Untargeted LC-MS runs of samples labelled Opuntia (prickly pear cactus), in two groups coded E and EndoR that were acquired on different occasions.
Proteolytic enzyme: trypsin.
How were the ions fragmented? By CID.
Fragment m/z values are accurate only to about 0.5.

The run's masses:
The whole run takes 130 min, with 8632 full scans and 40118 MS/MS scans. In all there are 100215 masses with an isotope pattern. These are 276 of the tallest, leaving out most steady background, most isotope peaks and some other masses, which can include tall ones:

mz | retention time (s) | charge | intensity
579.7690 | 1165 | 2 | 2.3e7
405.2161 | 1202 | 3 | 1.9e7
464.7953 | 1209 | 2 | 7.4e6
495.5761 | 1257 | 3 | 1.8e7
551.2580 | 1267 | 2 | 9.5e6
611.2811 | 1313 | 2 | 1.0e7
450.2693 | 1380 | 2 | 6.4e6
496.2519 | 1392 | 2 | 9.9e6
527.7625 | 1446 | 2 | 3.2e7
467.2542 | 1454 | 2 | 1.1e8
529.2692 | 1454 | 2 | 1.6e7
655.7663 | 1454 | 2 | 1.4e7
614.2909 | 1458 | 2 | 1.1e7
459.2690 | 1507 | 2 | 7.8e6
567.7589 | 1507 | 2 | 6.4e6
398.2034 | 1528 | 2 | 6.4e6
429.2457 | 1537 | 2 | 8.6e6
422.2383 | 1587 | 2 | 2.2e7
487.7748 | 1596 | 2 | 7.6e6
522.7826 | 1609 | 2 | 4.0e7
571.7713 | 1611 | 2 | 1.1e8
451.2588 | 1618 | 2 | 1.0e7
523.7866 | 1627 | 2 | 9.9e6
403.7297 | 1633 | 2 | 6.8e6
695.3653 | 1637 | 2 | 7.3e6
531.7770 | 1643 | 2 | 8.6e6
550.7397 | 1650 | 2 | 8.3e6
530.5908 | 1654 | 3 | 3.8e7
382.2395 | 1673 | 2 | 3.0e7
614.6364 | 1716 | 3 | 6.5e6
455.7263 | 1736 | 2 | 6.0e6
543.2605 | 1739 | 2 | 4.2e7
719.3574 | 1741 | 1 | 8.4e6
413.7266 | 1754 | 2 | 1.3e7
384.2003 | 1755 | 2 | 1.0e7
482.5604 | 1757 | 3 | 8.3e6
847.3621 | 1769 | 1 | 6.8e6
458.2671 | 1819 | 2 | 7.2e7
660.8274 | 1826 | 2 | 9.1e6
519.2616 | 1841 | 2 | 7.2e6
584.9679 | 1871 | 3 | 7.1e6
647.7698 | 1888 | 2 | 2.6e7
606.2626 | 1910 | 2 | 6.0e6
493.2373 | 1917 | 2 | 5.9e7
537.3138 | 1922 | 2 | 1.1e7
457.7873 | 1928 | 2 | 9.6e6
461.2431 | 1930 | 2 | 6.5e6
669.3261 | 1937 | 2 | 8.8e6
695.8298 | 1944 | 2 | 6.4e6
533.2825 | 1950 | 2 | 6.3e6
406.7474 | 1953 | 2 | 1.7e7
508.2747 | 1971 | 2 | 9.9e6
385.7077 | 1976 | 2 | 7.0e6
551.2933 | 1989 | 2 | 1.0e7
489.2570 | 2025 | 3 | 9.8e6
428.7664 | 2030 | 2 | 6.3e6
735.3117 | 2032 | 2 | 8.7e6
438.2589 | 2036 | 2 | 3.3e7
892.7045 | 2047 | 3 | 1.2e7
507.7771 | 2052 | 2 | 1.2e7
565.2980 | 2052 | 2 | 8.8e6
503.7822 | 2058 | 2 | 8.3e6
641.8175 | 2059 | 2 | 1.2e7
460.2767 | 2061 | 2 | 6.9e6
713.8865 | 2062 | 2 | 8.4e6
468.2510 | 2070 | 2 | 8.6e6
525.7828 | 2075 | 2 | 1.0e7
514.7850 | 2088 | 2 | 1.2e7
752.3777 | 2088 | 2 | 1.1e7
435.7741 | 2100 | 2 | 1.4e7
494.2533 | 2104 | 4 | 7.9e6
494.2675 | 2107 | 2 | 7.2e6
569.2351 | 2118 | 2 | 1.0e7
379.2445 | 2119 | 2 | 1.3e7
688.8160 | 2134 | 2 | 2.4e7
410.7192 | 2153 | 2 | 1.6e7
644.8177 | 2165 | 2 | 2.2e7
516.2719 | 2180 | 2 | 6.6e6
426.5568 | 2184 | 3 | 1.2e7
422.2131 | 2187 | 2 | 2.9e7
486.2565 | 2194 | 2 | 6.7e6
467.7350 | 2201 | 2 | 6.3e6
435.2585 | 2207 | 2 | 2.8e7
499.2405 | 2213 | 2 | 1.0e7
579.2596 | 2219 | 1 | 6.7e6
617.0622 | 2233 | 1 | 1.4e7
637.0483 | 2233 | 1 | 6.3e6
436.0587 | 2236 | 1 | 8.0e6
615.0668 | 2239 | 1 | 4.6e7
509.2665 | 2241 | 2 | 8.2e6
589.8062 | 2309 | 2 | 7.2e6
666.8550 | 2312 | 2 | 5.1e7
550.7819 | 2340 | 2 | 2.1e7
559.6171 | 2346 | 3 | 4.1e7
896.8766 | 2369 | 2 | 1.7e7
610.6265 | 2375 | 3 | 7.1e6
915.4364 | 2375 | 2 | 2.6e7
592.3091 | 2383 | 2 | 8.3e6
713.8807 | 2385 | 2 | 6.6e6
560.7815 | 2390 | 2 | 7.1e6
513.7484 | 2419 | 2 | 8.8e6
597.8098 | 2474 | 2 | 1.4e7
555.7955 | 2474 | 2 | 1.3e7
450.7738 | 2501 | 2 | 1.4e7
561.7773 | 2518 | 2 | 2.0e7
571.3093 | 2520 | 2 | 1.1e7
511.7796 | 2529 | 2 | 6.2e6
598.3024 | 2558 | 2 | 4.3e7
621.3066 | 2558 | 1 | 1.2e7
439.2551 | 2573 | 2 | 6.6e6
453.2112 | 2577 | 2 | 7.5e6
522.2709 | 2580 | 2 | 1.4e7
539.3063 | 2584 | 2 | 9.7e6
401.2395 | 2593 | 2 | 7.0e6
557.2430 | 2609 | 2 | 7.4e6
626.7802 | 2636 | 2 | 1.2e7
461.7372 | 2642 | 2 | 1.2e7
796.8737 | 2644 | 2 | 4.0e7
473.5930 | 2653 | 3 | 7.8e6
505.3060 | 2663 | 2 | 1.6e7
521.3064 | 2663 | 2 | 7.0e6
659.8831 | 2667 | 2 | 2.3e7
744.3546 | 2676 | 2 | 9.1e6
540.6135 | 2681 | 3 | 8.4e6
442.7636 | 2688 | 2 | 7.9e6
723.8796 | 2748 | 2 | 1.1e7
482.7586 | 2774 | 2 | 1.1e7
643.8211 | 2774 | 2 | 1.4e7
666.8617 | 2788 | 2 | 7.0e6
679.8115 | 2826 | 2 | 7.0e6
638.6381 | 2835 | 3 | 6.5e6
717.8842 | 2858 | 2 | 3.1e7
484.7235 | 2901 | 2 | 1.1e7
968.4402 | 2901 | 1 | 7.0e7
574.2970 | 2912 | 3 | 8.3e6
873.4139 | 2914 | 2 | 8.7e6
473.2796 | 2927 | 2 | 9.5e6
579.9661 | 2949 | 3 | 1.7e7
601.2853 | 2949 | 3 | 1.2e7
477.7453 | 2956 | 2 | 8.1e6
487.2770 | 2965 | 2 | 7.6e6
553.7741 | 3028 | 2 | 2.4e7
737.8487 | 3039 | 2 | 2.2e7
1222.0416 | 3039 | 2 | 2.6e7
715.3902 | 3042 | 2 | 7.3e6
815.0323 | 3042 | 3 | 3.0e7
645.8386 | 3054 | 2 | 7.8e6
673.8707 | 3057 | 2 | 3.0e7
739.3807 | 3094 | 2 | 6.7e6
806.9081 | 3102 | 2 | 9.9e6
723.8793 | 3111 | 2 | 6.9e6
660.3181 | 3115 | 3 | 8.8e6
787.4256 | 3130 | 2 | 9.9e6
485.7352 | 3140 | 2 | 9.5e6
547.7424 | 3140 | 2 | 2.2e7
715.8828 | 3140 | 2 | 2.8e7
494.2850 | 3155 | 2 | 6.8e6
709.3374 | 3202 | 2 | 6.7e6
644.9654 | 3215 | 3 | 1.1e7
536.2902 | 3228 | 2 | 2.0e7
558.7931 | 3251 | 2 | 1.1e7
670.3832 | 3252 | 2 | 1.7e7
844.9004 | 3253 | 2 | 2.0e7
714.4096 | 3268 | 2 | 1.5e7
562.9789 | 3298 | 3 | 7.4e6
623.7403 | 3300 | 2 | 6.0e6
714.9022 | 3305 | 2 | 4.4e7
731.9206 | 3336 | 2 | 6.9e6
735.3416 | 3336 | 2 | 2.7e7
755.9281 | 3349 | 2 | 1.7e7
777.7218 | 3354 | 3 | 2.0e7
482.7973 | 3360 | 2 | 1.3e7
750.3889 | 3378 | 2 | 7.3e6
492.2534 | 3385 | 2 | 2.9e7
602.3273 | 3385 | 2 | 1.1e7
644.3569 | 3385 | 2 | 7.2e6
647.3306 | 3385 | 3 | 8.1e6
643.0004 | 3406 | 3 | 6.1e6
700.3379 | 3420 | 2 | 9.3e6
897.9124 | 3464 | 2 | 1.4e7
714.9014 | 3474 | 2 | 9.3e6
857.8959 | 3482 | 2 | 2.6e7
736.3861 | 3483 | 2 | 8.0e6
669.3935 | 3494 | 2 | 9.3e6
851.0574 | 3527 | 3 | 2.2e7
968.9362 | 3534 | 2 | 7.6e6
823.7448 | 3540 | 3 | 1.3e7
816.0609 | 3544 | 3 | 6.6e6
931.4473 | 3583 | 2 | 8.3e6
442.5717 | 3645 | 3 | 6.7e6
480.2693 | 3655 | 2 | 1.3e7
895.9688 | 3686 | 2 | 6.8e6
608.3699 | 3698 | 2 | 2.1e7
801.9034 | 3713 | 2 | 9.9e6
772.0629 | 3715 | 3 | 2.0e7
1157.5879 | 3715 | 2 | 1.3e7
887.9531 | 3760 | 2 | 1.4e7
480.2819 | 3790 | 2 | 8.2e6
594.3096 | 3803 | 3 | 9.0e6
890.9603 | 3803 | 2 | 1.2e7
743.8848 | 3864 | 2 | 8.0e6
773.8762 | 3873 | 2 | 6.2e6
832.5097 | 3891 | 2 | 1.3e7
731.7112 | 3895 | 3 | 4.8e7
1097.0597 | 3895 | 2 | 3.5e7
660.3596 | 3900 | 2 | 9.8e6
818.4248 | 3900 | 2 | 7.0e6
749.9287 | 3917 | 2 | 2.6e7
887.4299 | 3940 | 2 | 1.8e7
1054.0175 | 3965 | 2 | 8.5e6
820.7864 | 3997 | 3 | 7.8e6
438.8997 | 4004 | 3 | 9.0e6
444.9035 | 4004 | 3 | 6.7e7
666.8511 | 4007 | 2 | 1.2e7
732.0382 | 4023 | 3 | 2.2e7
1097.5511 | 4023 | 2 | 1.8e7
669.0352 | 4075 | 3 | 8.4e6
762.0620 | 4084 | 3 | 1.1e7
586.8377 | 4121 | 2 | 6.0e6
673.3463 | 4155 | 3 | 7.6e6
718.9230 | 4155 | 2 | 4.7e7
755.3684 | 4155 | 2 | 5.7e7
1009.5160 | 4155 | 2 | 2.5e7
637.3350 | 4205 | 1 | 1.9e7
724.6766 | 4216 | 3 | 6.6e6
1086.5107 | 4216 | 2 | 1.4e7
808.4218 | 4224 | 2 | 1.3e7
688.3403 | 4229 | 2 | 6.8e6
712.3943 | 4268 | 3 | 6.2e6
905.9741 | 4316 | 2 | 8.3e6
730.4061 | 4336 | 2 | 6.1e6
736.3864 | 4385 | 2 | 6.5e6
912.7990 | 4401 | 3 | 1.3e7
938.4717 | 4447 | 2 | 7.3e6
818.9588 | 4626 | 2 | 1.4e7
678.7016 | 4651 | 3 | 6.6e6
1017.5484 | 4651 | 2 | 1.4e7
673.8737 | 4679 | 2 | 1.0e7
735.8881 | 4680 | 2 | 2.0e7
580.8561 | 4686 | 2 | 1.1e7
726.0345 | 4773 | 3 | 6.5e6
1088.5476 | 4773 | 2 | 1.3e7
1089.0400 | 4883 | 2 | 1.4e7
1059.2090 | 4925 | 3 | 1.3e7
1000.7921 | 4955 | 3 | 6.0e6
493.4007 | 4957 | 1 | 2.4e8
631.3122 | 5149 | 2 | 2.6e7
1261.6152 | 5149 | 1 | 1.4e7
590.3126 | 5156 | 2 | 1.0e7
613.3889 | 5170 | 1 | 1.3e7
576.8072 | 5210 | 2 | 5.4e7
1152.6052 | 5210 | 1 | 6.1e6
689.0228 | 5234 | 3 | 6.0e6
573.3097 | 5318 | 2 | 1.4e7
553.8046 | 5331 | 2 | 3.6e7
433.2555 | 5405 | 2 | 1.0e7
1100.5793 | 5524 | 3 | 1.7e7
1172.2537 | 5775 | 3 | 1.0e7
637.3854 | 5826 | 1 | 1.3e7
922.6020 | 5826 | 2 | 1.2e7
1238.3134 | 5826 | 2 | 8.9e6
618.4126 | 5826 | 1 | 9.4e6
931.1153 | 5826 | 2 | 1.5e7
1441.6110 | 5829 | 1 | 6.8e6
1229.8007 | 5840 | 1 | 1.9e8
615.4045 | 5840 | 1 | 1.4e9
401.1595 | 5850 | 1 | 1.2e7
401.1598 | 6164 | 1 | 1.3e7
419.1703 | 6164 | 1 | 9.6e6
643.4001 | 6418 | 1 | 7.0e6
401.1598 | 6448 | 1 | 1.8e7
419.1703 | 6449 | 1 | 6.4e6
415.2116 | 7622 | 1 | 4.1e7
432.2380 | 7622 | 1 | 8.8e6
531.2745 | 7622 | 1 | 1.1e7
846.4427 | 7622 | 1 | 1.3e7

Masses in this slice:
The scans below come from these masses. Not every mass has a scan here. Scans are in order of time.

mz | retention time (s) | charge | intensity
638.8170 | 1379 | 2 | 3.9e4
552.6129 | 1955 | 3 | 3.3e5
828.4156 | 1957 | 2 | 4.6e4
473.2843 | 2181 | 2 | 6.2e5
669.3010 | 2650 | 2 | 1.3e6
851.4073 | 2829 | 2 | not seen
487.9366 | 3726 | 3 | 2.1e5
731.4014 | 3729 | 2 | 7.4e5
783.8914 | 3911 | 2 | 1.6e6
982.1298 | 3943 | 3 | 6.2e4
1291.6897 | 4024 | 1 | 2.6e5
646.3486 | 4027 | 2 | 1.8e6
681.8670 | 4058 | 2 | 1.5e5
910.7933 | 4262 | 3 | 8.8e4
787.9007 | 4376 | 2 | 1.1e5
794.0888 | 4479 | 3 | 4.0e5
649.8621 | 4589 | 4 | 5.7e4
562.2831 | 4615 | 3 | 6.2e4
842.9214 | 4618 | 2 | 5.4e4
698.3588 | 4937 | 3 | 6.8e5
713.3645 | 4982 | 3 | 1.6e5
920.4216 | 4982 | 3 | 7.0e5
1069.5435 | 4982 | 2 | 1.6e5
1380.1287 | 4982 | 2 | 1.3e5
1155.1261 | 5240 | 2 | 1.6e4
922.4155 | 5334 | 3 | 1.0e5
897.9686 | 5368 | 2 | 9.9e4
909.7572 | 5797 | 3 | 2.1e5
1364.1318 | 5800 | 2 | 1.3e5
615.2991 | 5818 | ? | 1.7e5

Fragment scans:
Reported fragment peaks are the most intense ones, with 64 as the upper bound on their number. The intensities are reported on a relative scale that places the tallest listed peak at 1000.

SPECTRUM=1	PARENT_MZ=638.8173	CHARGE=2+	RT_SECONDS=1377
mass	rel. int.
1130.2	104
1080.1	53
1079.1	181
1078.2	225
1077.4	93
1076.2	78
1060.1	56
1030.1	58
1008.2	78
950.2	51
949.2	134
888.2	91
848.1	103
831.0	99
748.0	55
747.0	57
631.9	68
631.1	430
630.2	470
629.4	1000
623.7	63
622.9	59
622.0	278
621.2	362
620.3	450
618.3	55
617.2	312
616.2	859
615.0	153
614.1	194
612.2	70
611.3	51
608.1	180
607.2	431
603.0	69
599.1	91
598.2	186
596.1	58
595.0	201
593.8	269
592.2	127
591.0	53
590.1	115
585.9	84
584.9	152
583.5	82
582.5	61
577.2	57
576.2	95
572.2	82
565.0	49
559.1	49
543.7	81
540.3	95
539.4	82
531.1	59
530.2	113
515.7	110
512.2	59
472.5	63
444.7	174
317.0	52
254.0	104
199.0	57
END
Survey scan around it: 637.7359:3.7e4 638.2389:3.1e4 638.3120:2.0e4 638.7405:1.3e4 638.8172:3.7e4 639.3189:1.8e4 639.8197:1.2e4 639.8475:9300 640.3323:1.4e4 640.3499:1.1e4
First choice: VVETTDEGEAVK [99%]
Peak annotations:
* 199.0 = b2+
* 317.0 = y3+
* 512.2 = b5-H2O+
* 530.2 = b5+
* 614.1 = y6-H2O+
* 629.4 = precursor-H2O++
* 747.0 = y7+
* 848.1 = y8+
* 949.2 = y9+
* 950.2 = y9+ iso1
* 1078.2 = y10+
* 1079.1 = y10+ iso1
* 1130.2 = b11+

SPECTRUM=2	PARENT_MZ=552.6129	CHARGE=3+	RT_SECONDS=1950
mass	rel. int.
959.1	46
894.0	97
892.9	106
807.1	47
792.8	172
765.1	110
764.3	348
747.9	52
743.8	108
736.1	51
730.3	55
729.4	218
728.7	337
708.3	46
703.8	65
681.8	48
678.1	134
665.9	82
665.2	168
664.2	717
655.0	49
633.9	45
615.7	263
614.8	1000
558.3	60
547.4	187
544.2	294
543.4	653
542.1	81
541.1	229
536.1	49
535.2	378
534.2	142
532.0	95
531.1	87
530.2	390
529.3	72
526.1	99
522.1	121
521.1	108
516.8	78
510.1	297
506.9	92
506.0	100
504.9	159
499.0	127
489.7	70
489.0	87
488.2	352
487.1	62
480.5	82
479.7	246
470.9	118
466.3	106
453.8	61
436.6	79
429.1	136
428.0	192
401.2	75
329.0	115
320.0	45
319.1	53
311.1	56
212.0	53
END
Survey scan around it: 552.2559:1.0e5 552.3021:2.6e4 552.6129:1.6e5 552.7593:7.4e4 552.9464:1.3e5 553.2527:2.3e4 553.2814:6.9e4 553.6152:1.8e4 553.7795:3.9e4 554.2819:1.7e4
First choice: AGAEVIGVSGDTVESHK [99%]
Peak annotations:
* 311.1 = b4-H2O+
* 329.0 = b4+
* 510.1 = y15+++
* 530.2 = y10++
* 541.1 = b6+
* 542.1 = b6+ iso1
* 558.3 = y11++
* 614.8 = y12++
* 664.2 = y13++
* 678.1 = b15-H2O++
* 728.7 = y14++
* 764.3 = y15++
* 792.8 = y16++

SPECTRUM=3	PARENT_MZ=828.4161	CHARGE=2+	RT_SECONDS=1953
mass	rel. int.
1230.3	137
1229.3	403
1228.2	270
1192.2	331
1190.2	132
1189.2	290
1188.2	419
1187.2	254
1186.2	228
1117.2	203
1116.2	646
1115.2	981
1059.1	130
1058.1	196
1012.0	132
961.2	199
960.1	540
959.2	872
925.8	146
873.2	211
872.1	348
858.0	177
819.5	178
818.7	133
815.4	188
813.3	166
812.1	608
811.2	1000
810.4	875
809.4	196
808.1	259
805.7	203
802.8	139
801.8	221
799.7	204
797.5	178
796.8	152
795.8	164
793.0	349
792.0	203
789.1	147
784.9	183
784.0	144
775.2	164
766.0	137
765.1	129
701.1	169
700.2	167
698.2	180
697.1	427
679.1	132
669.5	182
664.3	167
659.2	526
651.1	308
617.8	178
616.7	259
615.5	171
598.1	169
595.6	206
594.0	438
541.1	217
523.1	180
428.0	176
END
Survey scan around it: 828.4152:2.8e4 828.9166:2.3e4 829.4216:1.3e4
First choice: AGAEVIGVSGDTVESHK [99%]
Peak annotations:
* 428.0 = b5+
* 523.1 = b6-H2O+
* 541.1 = b6+
* 598.1 = b7+
* 664.3 = y13++
* 679.1 = b8-H2O+
* 697.1 = b8+
* 698.2 = b8+ iso1
* 700.2 = y6+
* 872.1 = y8+
* 873.2 = y8+ iso1
* 959.2 = y9+
* 960.1 = y9+ iso1
* 1115.2 = y11+
* 1116.2 = y11+ iso1

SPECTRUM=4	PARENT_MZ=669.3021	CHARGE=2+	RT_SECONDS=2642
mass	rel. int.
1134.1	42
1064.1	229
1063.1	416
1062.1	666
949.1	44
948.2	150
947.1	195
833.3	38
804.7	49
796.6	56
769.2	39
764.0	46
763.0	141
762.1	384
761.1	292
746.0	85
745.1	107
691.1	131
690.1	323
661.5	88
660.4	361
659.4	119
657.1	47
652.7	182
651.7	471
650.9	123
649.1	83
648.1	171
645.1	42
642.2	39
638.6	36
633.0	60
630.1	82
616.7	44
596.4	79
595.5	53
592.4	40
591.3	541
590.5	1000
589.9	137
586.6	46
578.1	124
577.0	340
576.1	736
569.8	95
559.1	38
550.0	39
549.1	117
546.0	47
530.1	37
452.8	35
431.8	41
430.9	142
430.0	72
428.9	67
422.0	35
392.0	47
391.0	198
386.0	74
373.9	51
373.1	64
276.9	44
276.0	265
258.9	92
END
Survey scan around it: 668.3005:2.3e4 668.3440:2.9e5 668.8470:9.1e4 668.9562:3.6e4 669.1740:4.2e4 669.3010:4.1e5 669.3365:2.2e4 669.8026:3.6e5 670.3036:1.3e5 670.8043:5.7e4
First choice: FQDWANPGSMGK [99%]
Peak annotations:
* 258.9 = b2-NH3+
* 276.0 = b2+
* 373.1 = b3-H2O+
* 391.0 = b3+
* 392.0 = b3+ iso1
* 422.0 = y4+
* 549.1 = a4+
* 576.1 = y6+
* 630.1 = b5-H2O+
* 648.1 = b5+
* 649.1 = b5+ iso1
* 660.4 = precursor-H2O++
* 690.1 = y7+
* 691.1 = y7+ iso1
* 745.1 = b6-NH3+
* 761.1 = y8+
* 762.1 = b6+
* 763.0 = b6+ iso1
* 947.1 = y9+
* 948.2 = y9+ iso1
* 1062.1 = y10+
* 1063.1 = y10+ iso1

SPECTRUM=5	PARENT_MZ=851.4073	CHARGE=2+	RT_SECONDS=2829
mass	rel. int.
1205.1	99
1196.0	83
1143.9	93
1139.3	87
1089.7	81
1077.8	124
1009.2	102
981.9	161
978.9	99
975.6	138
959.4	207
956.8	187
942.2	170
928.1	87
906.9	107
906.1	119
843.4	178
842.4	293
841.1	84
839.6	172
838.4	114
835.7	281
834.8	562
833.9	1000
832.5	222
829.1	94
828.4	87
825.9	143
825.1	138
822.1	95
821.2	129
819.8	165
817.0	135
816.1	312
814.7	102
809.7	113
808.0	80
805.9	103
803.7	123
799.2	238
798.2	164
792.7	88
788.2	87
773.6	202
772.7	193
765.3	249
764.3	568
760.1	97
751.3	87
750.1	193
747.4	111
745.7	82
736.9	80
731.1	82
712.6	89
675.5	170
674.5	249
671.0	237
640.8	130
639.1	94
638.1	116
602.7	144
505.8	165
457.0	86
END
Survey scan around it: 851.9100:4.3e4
First choice: no confident match

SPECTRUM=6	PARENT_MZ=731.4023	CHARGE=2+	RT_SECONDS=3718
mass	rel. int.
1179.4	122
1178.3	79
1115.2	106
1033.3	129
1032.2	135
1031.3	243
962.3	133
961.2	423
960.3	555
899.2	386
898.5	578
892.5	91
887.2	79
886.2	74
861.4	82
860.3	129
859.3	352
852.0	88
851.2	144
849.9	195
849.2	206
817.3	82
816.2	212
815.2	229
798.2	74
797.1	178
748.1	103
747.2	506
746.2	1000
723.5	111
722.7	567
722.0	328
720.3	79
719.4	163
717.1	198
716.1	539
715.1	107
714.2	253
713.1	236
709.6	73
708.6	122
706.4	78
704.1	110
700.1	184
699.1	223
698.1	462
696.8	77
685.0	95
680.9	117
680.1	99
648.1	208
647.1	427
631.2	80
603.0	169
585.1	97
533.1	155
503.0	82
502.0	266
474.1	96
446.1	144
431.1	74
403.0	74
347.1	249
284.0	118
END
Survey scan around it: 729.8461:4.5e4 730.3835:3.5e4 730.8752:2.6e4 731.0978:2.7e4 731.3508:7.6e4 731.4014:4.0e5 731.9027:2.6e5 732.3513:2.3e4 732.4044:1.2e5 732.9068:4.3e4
First choice: GPEFATIVNSVTVK [99%]
Peak annotations:
* 284.0 = b3+
* 347.1 = y3+
* 403.0 = a4+
* 431.1 = b4+
* 446.1 = y4+
* 474.1 = a5+
* 502.0 = b5+
* 503.0 = b5+ iso1
* 533.1 = y5+
* 585.1 = b6-H2O+
* 603.0 = b6+
* 647.1 = y6+
* 648.1 = y6+ iso1
* 698.1 = b7-H2O+
* 699.1 = b7-H2O+ iso1
* 716.1 = b7+
* 717.1 = b7+ iso1
* 722.0 = precursor-H2O++
* 746.2 = y7+
* 747.2 = y7+ iso1
* 797.1 = b8-H2O+
* 815.2 = b8+
* 859.3 = y8+
* 860.3 = y8+ iso1
* 960.3 = y9+
* 961.2 = y9+ iso1
* 1031.3 = y10+
* 1032.2 = y10+ iso1

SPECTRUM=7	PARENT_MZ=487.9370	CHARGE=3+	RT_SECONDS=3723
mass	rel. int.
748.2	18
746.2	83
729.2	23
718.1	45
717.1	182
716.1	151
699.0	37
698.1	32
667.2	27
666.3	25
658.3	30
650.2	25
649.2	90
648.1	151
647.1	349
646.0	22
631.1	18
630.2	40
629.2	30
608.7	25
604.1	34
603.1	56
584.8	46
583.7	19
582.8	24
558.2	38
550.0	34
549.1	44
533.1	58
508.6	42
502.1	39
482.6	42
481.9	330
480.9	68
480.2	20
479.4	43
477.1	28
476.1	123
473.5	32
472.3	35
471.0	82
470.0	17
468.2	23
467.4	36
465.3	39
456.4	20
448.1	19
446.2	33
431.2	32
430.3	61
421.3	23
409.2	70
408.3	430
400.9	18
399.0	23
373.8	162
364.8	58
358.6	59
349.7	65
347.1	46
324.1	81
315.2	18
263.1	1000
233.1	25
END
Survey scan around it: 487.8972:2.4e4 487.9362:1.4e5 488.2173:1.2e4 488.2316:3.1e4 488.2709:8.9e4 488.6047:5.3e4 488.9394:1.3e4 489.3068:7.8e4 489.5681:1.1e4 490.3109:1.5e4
The same neutral mass as scan 6, at another charge and at about the same time. Shared peaks include scan 6's b5+, b6+, b7+, y3+, y5+, y6+ and y7+.
First choice: GPEFATIVNSVTVK [99%]
Peak annotations:
* 324.1 = y6++
* 347.1 = y3+
* 373.8 = y7++
* 408.3 = b8++
* 481.9 = precursor-H2O+++
* 502.1 = b5+
* 533.1 = y5+
* 603.1 = b6+
* 629.2 = y6-H2O+
* 630.2 = y6-NH3+
* 631.1 = y6-NH3+ iso1
* 647.1 = y6+
* 648.1 = y6+ iso1
* 716.1 = b7+
* 746.2 = y7+

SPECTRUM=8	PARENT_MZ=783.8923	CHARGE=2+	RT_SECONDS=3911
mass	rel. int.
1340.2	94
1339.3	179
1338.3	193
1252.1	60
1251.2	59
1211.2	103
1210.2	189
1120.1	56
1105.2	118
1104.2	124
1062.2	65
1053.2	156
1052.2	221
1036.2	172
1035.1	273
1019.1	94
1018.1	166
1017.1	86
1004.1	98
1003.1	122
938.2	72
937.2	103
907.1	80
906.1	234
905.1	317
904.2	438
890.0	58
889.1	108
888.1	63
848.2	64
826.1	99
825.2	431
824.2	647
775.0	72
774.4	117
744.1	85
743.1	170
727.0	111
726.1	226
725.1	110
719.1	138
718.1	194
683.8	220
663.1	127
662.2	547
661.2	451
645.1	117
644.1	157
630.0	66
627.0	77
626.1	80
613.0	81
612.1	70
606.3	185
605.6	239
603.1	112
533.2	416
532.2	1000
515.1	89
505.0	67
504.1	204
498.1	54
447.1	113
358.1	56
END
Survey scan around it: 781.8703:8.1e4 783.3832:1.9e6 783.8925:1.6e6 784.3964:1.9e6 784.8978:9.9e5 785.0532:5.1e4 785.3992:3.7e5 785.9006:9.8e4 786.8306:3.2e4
First choice: SLANEDIYEPFLR [99%]
Peak annotations:
* 358.1 = a4+
* 498.1 = b5-NH3+
* 515.1 = b5+
* 532.2 = y4+
* 533.2 = y4+ iso1
* 612.1 = b6-H2O+
* 613.0 = b6-NH3+
* 630.0 = b6+
* 644.1 = y5-NH3+
* 661.2 = y5+
* 683.8 = y11++
* 725.1 = b7-H2O+
* 726.1 = b7-NH3+
* 727.0 = b7-NH3+ iso1
* 743.1 = b7+
* 744.1 = b7+ iso1
* 824.2 = y6+
* 825.2 = y6+ iso1
* 888.1 = b8-H2O+
* 889.1 = b8-NH3+
* 890.0 = b8-NH3+ iso1
* 937.2 = y7+
* 938.2 = y7+ iso1
* 1017.1 = b9-H2O+
* 1018.1 = b9-NH3+
* 1019.1 = b9-NH3+ iso1
* 1035.1 = b9+
* 1036.2 = b9+ iso1
* 1052.2 = y8+
* 1053.2 = y8+ iso1

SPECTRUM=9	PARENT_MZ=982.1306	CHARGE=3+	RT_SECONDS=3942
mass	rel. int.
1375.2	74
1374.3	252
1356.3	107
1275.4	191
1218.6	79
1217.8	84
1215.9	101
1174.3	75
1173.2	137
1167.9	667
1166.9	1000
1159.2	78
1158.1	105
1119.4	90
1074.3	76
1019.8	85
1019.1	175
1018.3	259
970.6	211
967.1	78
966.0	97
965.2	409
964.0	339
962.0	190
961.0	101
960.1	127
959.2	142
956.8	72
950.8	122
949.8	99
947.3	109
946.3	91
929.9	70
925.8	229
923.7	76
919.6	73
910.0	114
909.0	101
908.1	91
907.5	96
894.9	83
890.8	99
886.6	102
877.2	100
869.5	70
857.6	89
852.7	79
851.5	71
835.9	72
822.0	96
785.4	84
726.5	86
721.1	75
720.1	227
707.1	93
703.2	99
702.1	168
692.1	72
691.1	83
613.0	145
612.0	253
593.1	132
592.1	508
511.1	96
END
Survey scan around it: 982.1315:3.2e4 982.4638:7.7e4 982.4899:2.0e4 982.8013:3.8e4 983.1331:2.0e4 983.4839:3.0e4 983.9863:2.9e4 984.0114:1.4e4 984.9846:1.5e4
First choice: [Acetyl]-SEDHTPAEPPVAELANATLHDGGSTVMR [90%]
Peak annotations:
* 511.1 = b4+
* 612.0 = b5+
* 691.1 = b6-H2O+
* 707.1 = y7+
* 822.0 = y8+
* 886.6 = b17++
* 909.0 = b8+
* 959.2 = y9+
* 1018.3 = y20++
* 1119.4 = b21++
* 1166.9 = y23++
* 1173.2 = y11+
* 1174.3 = y11+ iso1
* 1217.8 = y24++

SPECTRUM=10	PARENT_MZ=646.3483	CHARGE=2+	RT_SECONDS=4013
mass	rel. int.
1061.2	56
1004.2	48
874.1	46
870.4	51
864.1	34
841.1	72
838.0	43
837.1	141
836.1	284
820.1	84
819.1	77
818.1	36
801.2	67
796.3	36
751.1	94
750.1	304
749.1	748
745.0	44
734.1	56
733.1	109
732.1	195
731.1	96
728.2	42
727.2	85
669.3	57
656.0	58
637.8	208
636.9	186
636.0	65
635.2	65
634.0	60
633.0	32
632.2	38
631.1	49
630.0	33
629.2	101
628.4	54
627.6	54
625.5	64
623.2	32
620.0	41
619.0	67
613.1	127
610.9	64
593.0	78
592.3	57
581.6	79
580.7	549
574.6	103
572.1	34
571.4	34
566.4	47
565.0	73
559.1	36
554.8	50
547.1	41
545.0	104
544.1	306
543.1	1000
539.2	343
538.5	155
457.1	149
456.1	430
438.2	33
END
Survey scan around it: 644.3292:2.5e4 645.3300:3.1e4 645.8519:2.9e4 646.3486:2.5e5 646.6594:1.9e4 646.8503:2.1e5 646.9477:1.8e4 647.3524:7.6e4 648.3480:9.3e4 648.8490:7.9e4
First choice: TSVYNALSPQVL [99%]
Peak annotations:
* 456.1 = y4+
* 457.1 = y4+ iso1
* 543.1 = y5+
* 544.1 = y5+ iso1
* 547.1 = b5-H2O+
* 565.0 = b5+
* 619.0 = b6-NH3+
* 727.2 = y7+
* 728.2 = y7+ iso1
* 731.1 = b7-H2O+
* 732.1 = b7-NH3+
* 733.1 = b7-NH3+ iso1
* 749.1 = b7+
* 750.1 = b7+ iso1
* 819.1 = b8-NH3+
* 836.1 = b8+
* 837.1 = b8+ iso1
* 1061.2 = b10+

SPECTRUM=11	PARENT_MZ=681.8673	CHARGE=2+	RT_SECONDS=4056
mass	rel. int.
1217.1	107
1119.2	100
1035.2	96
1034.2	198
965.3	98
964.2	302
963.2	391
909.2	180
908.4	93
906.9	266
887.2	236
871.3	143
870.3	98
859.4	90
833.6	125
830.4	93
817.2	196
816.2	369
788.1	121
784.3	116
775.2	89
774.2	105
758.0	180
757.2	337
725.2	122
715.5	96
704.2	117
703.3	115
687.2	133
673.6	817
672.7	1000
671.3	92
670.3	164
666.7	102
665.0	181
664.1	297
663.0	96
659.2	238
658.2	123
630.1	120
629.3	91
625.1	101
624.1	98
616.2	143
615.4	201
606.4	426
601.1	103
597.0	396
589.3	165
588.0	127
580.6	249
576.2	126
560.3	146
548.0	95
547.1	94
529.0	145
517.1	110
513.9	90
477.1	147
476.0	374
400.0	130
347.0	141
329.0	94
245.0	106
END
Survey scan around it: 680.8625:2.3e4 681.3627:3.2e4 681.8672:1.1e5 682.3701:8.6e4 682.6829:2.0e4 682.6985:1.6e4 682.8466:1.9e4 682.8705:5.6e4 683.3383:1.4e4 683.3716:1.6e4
First choice: GLSAAFNLIEEAK [99%]
Peak annotations:
* 329.0 = b4+
* 347.0 = y3+
* 400.0 = b5+
* 476.0 = y4+
* 477.1 = y4+ iso1
* 529.0 = b6-H2O+
* 547.1 = b6+
* 589.3 = y5+
* 597.0 = y11++
* 672.7 = precursor-H2O++
* 757.2 = b8-NH3+
* 774.2 = b8+
* 816.2 = y7+
* 817.2 = y7+ iso1
* 870.3 = b9-NH3+
* 887.2 = b9+
* 963.2 = y8+
* 964.2 = y8+ iso1
* 1034.2 = y9+
* 1035.2 = y9+ iso1

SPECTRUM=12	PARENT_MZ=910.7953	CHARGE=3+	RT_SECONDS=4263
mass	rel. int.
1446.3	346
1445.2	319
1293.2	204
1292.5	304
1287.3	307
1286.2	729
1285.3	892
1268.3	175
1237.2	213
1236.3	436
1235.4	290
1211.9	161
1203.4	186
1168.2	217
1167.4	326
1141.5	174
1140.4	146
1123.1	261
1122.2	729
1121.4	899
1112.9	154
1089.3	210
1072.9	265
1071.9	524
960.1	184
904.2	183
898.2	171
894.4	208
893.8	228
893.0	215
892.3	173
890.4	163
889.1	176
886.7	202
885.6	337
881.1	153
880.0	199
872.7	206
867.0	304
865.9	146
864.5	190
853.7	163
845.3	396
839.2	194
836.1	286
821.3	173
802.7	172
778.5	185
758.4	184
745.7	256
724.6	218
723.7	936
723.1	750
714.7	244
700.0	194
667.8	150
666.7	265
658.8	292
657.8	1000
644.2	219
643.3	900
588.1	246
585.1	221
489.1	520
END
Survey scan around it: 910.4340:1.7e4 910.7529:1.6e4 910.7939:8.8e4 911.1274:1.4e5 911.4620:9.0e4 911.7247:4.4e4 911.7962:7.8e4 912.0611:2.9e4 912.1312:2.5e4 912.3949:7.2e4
First choice: HLQQEGFEVTYLPVESDGLVDLNK [99%]
Peak annotations:
* 489.1 = y4+
* 585.1 = b10++
* 588.1 = y5+
* 643.3 = y12++
* 666.7 = b11++
* 700.0 = y13++
* 723.7 = b12++
* 758.4 = y7+
* 821.3 = b14++
* 885.6 = b15++
* 960.1 = y9+
* 1071.9 = b19++
* 1089.3 = y10+
* 1121.4 = b20++
* 1235.4 = b22++
* 1285.3 = y12+
* 1286.2 = y12+ iso1
* 1292.5 = b23++

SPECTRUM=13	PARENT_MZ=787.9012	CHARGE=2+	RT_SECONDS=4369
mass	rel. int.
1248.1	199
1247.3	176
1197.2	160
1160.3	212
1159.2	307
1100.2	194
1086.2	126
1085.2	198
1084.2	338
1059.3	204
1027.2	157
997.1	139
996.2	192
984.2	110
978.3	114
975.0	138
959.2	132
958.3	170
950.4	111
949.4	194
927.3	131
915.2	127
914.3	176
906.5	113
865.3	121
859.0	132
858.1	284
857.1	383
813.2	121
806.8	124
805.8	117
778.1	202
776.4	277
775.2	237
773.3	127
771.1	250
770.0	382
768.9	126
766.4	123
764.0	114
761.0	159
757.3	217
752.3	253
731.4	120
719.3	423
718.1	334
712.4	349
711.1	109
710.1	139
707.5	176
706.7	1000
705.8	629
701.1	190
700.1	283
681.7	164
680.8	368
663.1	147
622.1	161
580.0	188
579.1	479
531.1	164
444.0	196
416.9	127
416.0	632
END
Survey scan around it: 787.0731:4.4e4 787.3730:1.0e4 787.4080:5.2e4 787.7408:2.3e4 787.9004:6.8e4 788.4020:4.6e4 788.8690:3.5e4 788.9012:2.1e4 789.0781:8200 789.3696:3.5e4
First choice: TLLYGGIFMYPGDK [99%]
Peak annotations:
* 416.0 = y4+
* 416.9 = y4+ iso1
* 579.1 = y5+
* 580.0 = y5+ iso1
* 680.8 = y12++
* 700.1 = b7-H2O+
* 710.1 = y6+
* 718.1 = b7+
* 857.1 = y7+
* 865.3 = b8+
* 978.3 = b9-H2O+
* 996.2 = b9+
* 997.1 = b9+ iso1
* 1027.2 = y9+
* 1084.2 = y10+
* 1085.2 = y10+ iso1
* 1159.2 = b10+
* 1160.3 = b10+ iso1
* 1247.3 = y11+

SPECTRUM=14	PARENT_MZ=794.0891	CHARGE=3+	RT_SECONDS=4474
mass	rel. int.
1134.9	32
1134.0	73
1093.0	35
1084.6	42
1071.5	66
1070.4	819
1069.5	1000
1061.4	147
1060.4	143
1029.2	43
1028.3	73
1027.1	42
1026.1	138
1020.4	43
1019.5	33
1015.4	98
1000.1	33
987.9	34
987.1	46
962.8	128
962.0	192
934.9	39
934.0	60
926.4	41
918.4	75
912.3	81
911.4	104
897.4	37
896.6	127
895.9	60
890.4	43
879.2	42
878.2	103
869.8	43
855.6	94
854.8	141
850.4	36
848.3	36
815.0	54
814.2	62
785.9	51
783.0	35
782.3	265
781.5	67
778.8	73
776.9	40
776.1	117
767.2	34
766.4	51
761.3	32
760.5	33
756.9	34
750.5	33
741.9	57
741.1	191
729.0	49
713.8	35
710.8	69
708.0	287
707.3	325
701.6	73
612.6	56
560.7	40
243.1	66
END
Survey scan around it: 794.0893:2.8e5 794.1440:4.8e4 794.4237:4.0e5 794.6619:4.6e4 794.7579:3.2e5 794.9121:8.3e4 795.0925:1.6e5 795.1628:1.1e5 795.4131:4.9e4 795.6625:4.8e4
First choice: LESQTLESLLVSGEKDYIIDK [90%]
Peak annotations:
* 243.1 = b2+
* 766.4 = y6+
* 854.8 = y15++
* 911.4 = y16++
* 962.0 = y17++
* 1026.1 = y18++
* 1060.4 = b19++ or y19-H2O++
* 1069.5 = y19++

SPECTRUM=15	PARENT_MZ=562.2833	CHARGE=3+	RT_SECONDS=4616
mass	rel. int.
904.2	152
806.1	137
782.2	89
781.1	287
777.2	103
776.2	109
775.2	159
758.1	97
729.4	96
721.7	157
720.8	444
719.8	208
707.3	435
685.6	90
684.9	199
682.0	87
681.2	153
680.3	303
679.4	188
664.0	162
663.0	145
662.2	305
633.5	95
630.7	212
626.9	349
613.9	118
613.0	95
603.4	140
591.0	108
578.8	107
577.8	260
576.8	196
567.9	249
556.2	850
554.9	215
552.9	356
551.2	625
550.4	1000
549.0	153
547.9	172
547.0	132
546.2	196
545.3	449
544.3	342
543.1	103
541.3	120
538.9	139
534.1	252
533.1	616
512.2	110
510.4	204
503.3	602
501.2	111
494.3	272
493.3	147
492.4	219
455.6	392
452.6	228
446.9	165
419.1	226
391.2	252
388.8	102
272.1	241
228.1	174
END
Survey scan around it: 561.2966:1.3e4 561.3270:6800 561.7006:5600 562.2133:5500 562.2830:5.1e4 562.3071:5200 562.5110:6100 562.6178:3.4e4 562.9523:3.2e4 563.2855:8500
First choice: LNAYEALETFNFPR [99%]
Peak annotations:
* 228.1 = b2+
* 272.1 = y2+
* 419.1 = y3+
* 452.6 = b8++
* 455.6 = y7++
* 503.3 = b9++
* 512.2 = y8++
* 533.1 = y4+
* 534.1 = y4+ iso1
* 547.9 = y9++
* 556.2 = precursor-H2O+++
* 576.8 = b10++
* 591.0 = b5+
* 662.2 = b6+
* 663.0 = b6+ iso1
* 680.3 = y5+
* 681.2 = y5+ iso1
* 707.3 = b12++
* 729.4 = y12++
* 775.2 = b7+
* 781.1 = y6+
* 782.2 = y6+ iso1
* 904.2 = b8+

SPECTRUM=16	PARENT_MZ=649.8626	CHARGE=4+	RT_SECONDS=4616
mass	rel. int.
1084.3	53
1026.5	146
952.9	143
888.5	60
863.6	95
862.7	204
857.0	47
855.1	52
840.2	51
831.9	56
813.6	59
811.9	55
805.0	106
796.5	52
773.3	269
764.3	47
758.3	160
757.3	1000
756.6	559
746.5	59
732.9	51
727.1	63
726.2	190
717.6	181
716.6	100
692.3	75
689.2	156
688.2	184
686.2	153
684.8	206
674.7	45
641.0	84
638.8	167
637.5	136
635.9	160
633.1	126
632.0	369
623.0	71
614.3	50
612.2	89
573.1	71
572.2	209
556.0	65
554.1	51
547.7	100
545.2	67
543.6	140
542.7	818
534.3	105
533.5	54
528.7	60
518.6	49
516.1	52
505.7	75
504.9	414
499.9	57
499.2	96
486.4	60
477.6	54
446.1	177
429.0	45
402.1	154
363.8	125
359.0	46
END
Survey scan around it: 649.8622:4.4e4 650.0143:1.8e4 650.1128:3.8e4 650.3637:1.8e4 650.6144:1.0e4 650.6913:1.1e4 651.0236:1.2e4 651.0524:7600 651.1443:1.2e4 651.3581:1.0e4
First choice: SPPHIPEVNIPERPVLEFVSALR [99%]
Peak annotations:
* 446.1 = y4+
* 486.4 = b9++
* 504.9 = y13+++
* 542.7 = b10++ or y14+++
* 692.3 = y6+
* 757.3 = y13++
* 813.6 = y14++
* 831.9 = b15++
* 888.5 = b16++
* 952.9 = b17++
* 1026.5 = b18++

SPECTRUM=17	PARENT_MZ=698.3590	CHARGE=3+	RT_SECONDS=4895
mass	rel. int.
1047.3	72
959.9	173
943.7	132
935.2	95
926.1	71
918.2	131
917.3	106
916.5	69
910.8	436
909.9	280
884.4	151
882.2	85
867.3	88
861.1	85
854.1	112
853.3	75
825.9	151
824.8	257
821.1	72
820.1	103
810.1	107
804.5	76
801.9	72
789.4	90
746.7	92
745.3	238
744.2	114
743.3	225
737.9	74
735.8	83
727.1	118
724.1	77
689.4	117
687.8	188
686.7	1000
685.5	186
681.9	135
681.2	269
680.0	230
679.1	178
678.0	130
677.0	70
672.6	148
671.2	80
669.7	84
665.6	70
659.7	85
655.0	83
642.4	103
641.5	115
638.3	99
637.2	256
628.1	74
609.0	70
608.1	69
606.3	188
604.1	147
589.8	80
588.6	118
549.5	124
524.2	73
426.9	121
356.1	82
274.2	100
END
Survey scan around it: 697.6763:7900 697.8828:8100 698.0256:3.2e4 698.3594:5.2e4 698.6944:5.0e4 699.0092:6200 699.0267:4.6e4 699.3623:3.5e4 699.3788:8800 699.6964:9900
First choice: ELMAYLVNLQSNLDEVNK [90%]
Peak annotations:
* 356.1 = b3-H2O+
* 588.6 = b10++
* 604.1 = y5+
* 608.1 = b5+
* 637.2 = y11++
* 680.0 = b12-H2O++
* 686.7 = y12++
* 743.3 = y13++
* 745.3 = b13++
* 824.8 = y14++
* 916.5 = b8-H2O+
* 926.1 = y16++

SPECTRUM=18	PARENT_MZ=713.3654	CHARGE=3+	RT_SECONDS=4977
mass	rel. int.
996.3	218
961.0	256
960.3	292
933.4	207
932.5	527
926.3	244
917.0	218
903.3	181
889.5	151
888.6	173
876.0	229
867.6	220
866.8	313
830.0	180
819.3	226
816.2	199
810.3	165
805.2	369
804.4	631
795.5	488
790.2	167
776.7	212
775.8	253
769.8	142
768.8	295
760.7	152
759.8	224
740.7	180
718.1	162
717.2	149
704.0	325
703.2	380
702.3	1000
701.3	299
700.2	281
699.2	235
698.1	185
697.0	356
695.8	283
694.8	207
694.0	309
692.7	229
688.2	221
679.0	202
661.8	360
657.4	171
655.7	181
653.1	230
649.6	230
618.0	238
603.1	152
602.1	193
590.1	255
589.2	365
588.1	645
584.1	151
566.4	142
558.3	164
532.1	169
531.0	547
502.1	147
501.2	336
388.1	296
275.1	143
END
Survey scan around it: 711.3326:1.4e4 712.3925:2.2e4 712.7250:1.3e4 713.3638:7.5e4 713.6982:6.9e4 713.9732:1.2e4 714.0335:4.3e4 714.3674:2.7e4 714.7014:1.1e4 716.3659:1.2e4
First choice: SSLGWAIDSNFGSVESLIQK [99%]
Peak annotations:
* 275.1 = y2+
* 388.1 = y3+
* 501.2 = y4+
* 502.1 = y4+ iso1
* 531.0 = b5+
* 532.1 = b5+ iso1
* 584.1 = b6-H2O+
* 588.1 = y5+
* 602.1 = b6+
* 618.0 = b12++
* 661.8 = b13++
* 700.2 = y6-NH3+
* 702.3 = b14-H2O++
* 717.2 = y6+
* 768.8 = y14++
* 775.8 = b15++
* 804.4 = y15++
* 816.2 = y7+
* 819.3 = b16++
* 866.8 = b17-H2O++
* 876.0 = b17++
* 903.3 = y8+
* 932.5 = b18++
* 960.3 = y9+
* 996.3 = b19++

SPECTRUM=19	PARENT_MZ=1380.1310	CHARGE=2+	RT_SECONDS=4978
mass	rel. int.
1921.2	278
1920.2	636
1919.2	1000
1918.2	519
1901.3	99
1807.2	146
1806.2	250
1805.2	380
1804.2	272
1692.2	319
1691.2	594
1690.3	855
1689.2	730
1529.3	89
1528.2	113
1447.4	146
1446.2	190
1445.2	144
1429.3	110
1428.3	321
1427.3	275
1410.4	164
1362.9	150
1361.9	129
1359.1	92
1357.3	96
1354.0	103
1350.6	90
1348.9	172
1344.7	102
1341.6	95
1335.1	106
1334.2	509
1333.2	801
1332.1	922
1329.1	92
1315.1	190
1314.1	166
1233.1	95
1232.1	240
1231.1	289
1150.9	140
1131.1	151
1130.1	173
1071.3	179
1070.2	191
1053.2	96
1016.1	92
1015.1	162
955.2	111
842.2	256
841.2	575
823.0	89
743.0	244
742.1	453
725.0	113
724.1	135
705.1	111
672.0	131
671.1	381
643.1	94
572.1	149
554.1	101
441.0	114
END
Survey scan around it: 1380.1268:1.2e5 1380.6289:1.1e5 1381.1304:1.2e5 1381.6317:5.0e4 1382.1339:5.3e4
First choice: DDVELVAVNDPFITTDYM[Oxidation]TYM[Oxidation]FK [99%]
Peak annotations:
* 441.0 = y3+
* 554.1 = b5-H2O+
* 572.1 = b5+
* 643.1 = a6+
* 671.1 = b6+
* 672.0 = b6+ iso1
* 705.1 = y5+
* 724.1 = b7-H2O+
* 742.1 = b7+
* 743.0 = b7+ iso1
* 823.0 = b8-H2O+
* 841.2 = b8+
* 842.2 = b8+ iso1
* 955.2 = b9+
* 1015.1 = y7+
* 1016.1 = y7+ iso1
* 1053.2 = b10-NH3+
* 1070.2 = b10+
* 1130.1 = y8+
* 1131.1 = y8+ iso1
* 1150.9 = y19++
* 1231.1 = y9+
* 1232.1 = y9+ iso1
* 1332.1 = y10+
* 1333.2 = y10+ iso1
* 1410.4 = b13-NH3+
* 1427.3 = b13+ or y11-H2O+
* 1445.2 = y11+

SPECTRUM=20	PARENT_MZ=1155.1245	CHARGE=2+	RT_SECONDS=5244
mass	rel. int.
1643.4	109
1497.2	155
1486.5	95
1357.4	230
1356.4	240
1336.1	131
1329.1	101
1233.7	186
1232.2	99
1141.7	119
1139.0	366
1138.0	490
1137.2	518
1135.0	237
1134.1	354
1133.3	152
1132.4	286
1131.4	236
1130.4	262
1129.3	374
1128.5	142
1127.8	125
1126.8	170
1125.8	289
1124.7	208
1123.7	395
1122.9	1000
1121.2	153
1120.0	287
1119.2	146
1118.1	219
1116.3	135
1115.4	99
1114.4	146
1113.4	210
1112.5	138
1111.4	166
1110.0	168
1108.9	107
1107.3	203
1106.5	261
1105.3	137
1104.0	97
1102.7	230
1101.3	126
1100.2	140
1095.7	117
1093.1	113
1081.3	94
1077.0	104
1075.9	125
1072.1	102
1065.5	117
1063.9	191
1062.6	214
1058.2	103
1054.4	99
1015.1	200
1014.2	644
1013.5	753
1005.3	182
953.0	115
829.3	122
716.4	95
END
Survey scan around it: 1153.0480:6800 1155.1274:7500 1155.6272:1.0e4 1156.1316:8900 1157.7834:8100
First choice: ALVPVAN[Deamidated]GTEPMEAVITIDVLR [25%]; another sequence or form [75%]
Peak annotations:
* 716.4 = y6+
* 1013.5 = y19++
* 1128.5 = y10+

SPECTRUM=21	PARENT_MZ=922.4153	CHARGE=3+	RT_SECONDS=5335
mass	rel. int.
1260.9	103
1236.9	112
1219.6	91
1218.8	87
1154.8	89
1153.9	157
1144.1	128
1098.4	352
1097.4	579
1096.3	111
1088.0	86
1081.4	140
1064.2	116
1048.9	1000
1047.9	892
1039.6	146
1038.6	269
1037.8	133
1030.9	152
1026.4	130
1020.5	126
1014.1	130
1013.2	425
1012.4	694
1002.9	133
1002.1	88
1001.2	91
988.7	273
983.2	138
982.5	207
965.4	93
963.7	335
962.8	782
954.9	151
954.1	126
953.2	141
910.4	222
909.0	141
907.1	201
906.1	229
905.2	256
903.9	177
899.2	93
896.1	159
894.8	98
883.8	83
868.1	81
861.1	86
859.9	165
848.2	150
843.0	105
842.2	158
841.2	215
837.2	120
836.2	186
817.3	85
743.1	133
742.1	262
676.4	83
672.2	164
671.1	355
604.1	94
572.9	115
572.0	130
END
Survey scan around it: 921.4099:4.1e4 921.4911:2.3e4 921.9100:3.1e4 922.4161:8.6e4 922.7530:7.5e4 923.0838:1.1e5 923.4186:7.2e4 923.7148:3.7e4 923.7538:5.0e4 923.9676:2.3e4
First choice: DDVELVAVNDPFITTDYMTYM[Oxidation]FK with a sodium ion in place of a proton (+21.982 Da) (unlocalised) [40%]; another sequence or form [60%]
Peak annotations:
* 572.0 = b5+
* 604.1 = y4+
* 671.1 = b6+
* 672.2 = b6+ iso1
* 742.1 = b7+
* 743.1 = b7+ iso1
* 836.2 = y6+
* 841.2 = b8+
* 883.8 = b16++
* 962.8 = y15++
* 965.4 = b17++
* 1012.4 = y16++
* 1030.9 = b18++
* 1047.9 = y17++
* 1081.4 = b19++
* 1096.3 = y8-H2O+
* 1097.4 = y18++
* 1153.9 = y19++ or b20-H2O++

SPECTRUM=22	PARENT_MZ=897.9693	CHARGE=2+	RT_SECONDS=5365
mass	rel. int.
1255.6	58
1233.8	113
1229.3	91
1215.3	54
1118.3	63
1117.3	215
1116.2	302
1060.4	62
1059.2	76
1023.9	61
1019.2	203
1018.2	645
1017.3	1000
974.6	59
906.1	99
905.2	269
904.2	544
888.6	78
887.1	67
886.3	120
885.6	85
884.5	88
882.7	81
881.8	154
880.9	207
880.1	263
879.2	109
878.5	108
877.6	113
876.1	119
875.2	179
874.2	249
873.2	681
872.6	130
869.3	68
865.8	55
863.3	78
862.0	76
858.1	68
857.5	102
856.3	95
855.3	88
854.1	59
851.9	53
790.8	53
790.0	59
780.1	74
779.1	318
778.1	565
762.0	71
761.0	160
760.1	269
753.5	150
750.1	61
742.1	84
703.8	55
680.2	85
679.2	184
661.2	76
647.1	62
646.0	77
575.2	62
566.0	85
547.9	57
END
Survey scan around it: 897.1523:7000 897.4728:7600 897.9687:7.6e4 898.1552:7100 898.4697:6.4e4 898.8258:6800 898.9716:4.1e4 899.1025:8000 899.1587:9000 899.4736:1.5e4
First choice: SSYDLIVLPGGLGGAQTF [40%]; another sequence or form [60%]
Peak annotations:
* 547.9 = b5-H2O+
* 566.0 = b5+
* 661.2 = b6-H2O+
* 679.2 = b6+
* 680.2 = b6+ iso1
* 760.1 = b7-H2O+
* 761.0 = b7-H2O+ iso1
* 778.1 = b7+
* 779.1 = b7+ iso1
* 863.3 = a8+
* 873.2 = b8-H2O+
* 874.2 = b8-H2O+ iso1
* 886.3 = y10-H2O+
* 904.2 = y10+
* 905.2 = y10+ iso1
* 1017.3 = y11+
* 1018.2 = y11+ iso1
* 1116.2 = y12+
* 1117.3 = y12+ iso1
* 1215.3 = b12+
* 1229.3 = y13+

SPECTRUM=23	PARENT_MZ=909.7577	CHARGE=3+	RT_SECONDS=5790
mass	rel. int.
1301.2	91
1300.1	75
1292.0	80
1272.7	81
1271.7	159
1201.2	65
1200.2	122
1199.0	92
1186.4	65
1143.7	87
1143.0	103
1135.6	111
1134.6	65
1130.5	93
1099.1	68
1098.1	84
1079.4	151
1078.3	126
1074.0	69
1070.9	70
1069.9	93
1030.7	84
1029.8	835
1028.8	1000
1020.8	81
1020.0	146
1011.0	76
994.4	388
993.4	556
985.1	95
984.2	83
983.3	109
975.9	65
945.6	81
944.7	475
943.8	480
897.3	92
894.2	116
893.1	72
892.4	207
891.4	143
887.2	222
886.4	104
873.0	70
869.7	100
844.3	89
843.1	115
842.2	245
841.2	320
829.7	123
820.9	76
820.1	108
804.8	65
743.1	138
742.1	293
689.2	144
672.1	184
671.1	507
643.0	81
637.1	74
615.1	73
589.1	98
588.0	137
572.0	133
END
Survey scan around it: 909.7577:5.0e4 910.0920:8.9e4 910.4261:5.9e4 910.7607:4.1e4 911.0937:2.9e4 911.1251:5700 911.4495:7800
Compared with scan 19, this peptide measures about 32.00 Da lighter. Shared peaks include that scan's b5+, b6+, b7+ and b8+. Shifted by that mass: that scan's y7+ to 983.3, y8+ to 1098.1.
First choice: DDVELVAVNDPFITTDYMTYMFK [98%]
Peak annotations:
* 572.0 = b5+
* 588.0 = y4+
* 671.1 = b6+
* 672.1 = b6+ iso1
* 689.2 = y5+
* 742.1 = b7+
* 743.1 = b7+ iso1
* 820.1 = y6+
* 841.2 = b8+
* 873.0 = b16++
* 887.2 = y14++
* 943.8 = y15++
* 983.3 = y7+
* 984.2 = y7+ iso1
* 993.4 = y16++
* 1011.0 = b18-H2O++
* 1020.0 = b18++ or y17-H2O++
* 1028.8 = y17++
* 1078.3 = y18++
* 1098.1 = y8+
* 1099.1 = y8+ iso1
* 1143.0 = b20-H2O++

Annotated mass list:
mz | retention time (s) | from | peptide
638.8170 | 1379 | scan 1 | VVETTDEGEAVK
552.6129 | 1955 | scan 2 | AGAEVIGVSGDTVESHK
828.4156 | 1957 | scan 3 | AGAEVIGVSGDTVESHK
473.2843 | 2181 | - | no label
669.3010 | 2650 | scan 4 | FQDWANPGSMGK
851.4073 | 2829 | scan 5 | no label
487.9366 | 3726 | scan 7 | GPEFATIVNSVTVK
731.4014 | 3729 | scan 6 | GPEFATIVNSVTVK
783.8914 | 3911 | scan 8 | SLANEDIYEPFLR
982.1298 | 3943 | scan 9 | [Acetyl]-SEDHTPAEPPVAELANATLHDGGSTVMR
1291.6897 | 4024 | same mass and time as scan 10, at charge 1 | TSVYNALSPQVL
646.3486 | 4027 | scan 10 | TSVYNALSPQVL
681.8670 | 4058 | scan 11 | GLSAAFNLIEEAK
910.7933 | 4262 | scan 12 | HLQQEGFEVTYLPVESDGLVDLNK
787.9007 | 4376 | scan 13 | TLLYGGIFMYPGDK
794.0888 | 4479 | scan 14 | LESQTLESLLVSGEKDYIIDK
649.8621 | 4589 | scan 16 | SPPHIPEVNIPERPVLEFVSALR
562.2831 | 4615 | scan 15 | LNAYEALETFNFPR
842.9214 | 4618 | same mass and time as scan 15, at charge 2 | LNAYEALETFNFPR
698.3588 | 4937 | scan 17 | ELMAYLVNLQSNLDEVNK
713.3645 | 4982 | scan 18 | SSLGWAIDSNFGSVESLIQK
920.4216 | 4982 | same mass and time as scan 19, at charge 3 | DDVELVAVNDPFITTDYM[Oxidation]TYM[Oxidation]FK
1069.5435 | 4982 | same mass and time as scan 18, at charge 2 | SSLGWAIDSNFGSVESLIQK
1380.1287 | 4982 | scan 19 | DDVELVAVNDPFITTDYM[Oxidation]TYM[Oxidation]FK
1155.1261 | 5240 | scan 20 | ALVPVAN[Deamidated]GTEPMEAVITIDVLR (only a guess)
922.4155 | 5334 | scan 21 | DDVELVAVNDPFITTDYMTYM[Oxidation]FK and a sodium ion in place of a proton (+21.982 Da), position not fixed by the fragments (only a guess)
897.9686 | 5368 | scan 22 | SSYDLIVLPGGLGGAQTF (only a guess)
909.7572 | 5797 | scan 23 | DDVELVAVNDPFITTDYMTYMFK
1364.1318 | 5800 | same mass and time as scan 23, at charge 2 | DDVELVAVNDPFITTDYMTYMFK
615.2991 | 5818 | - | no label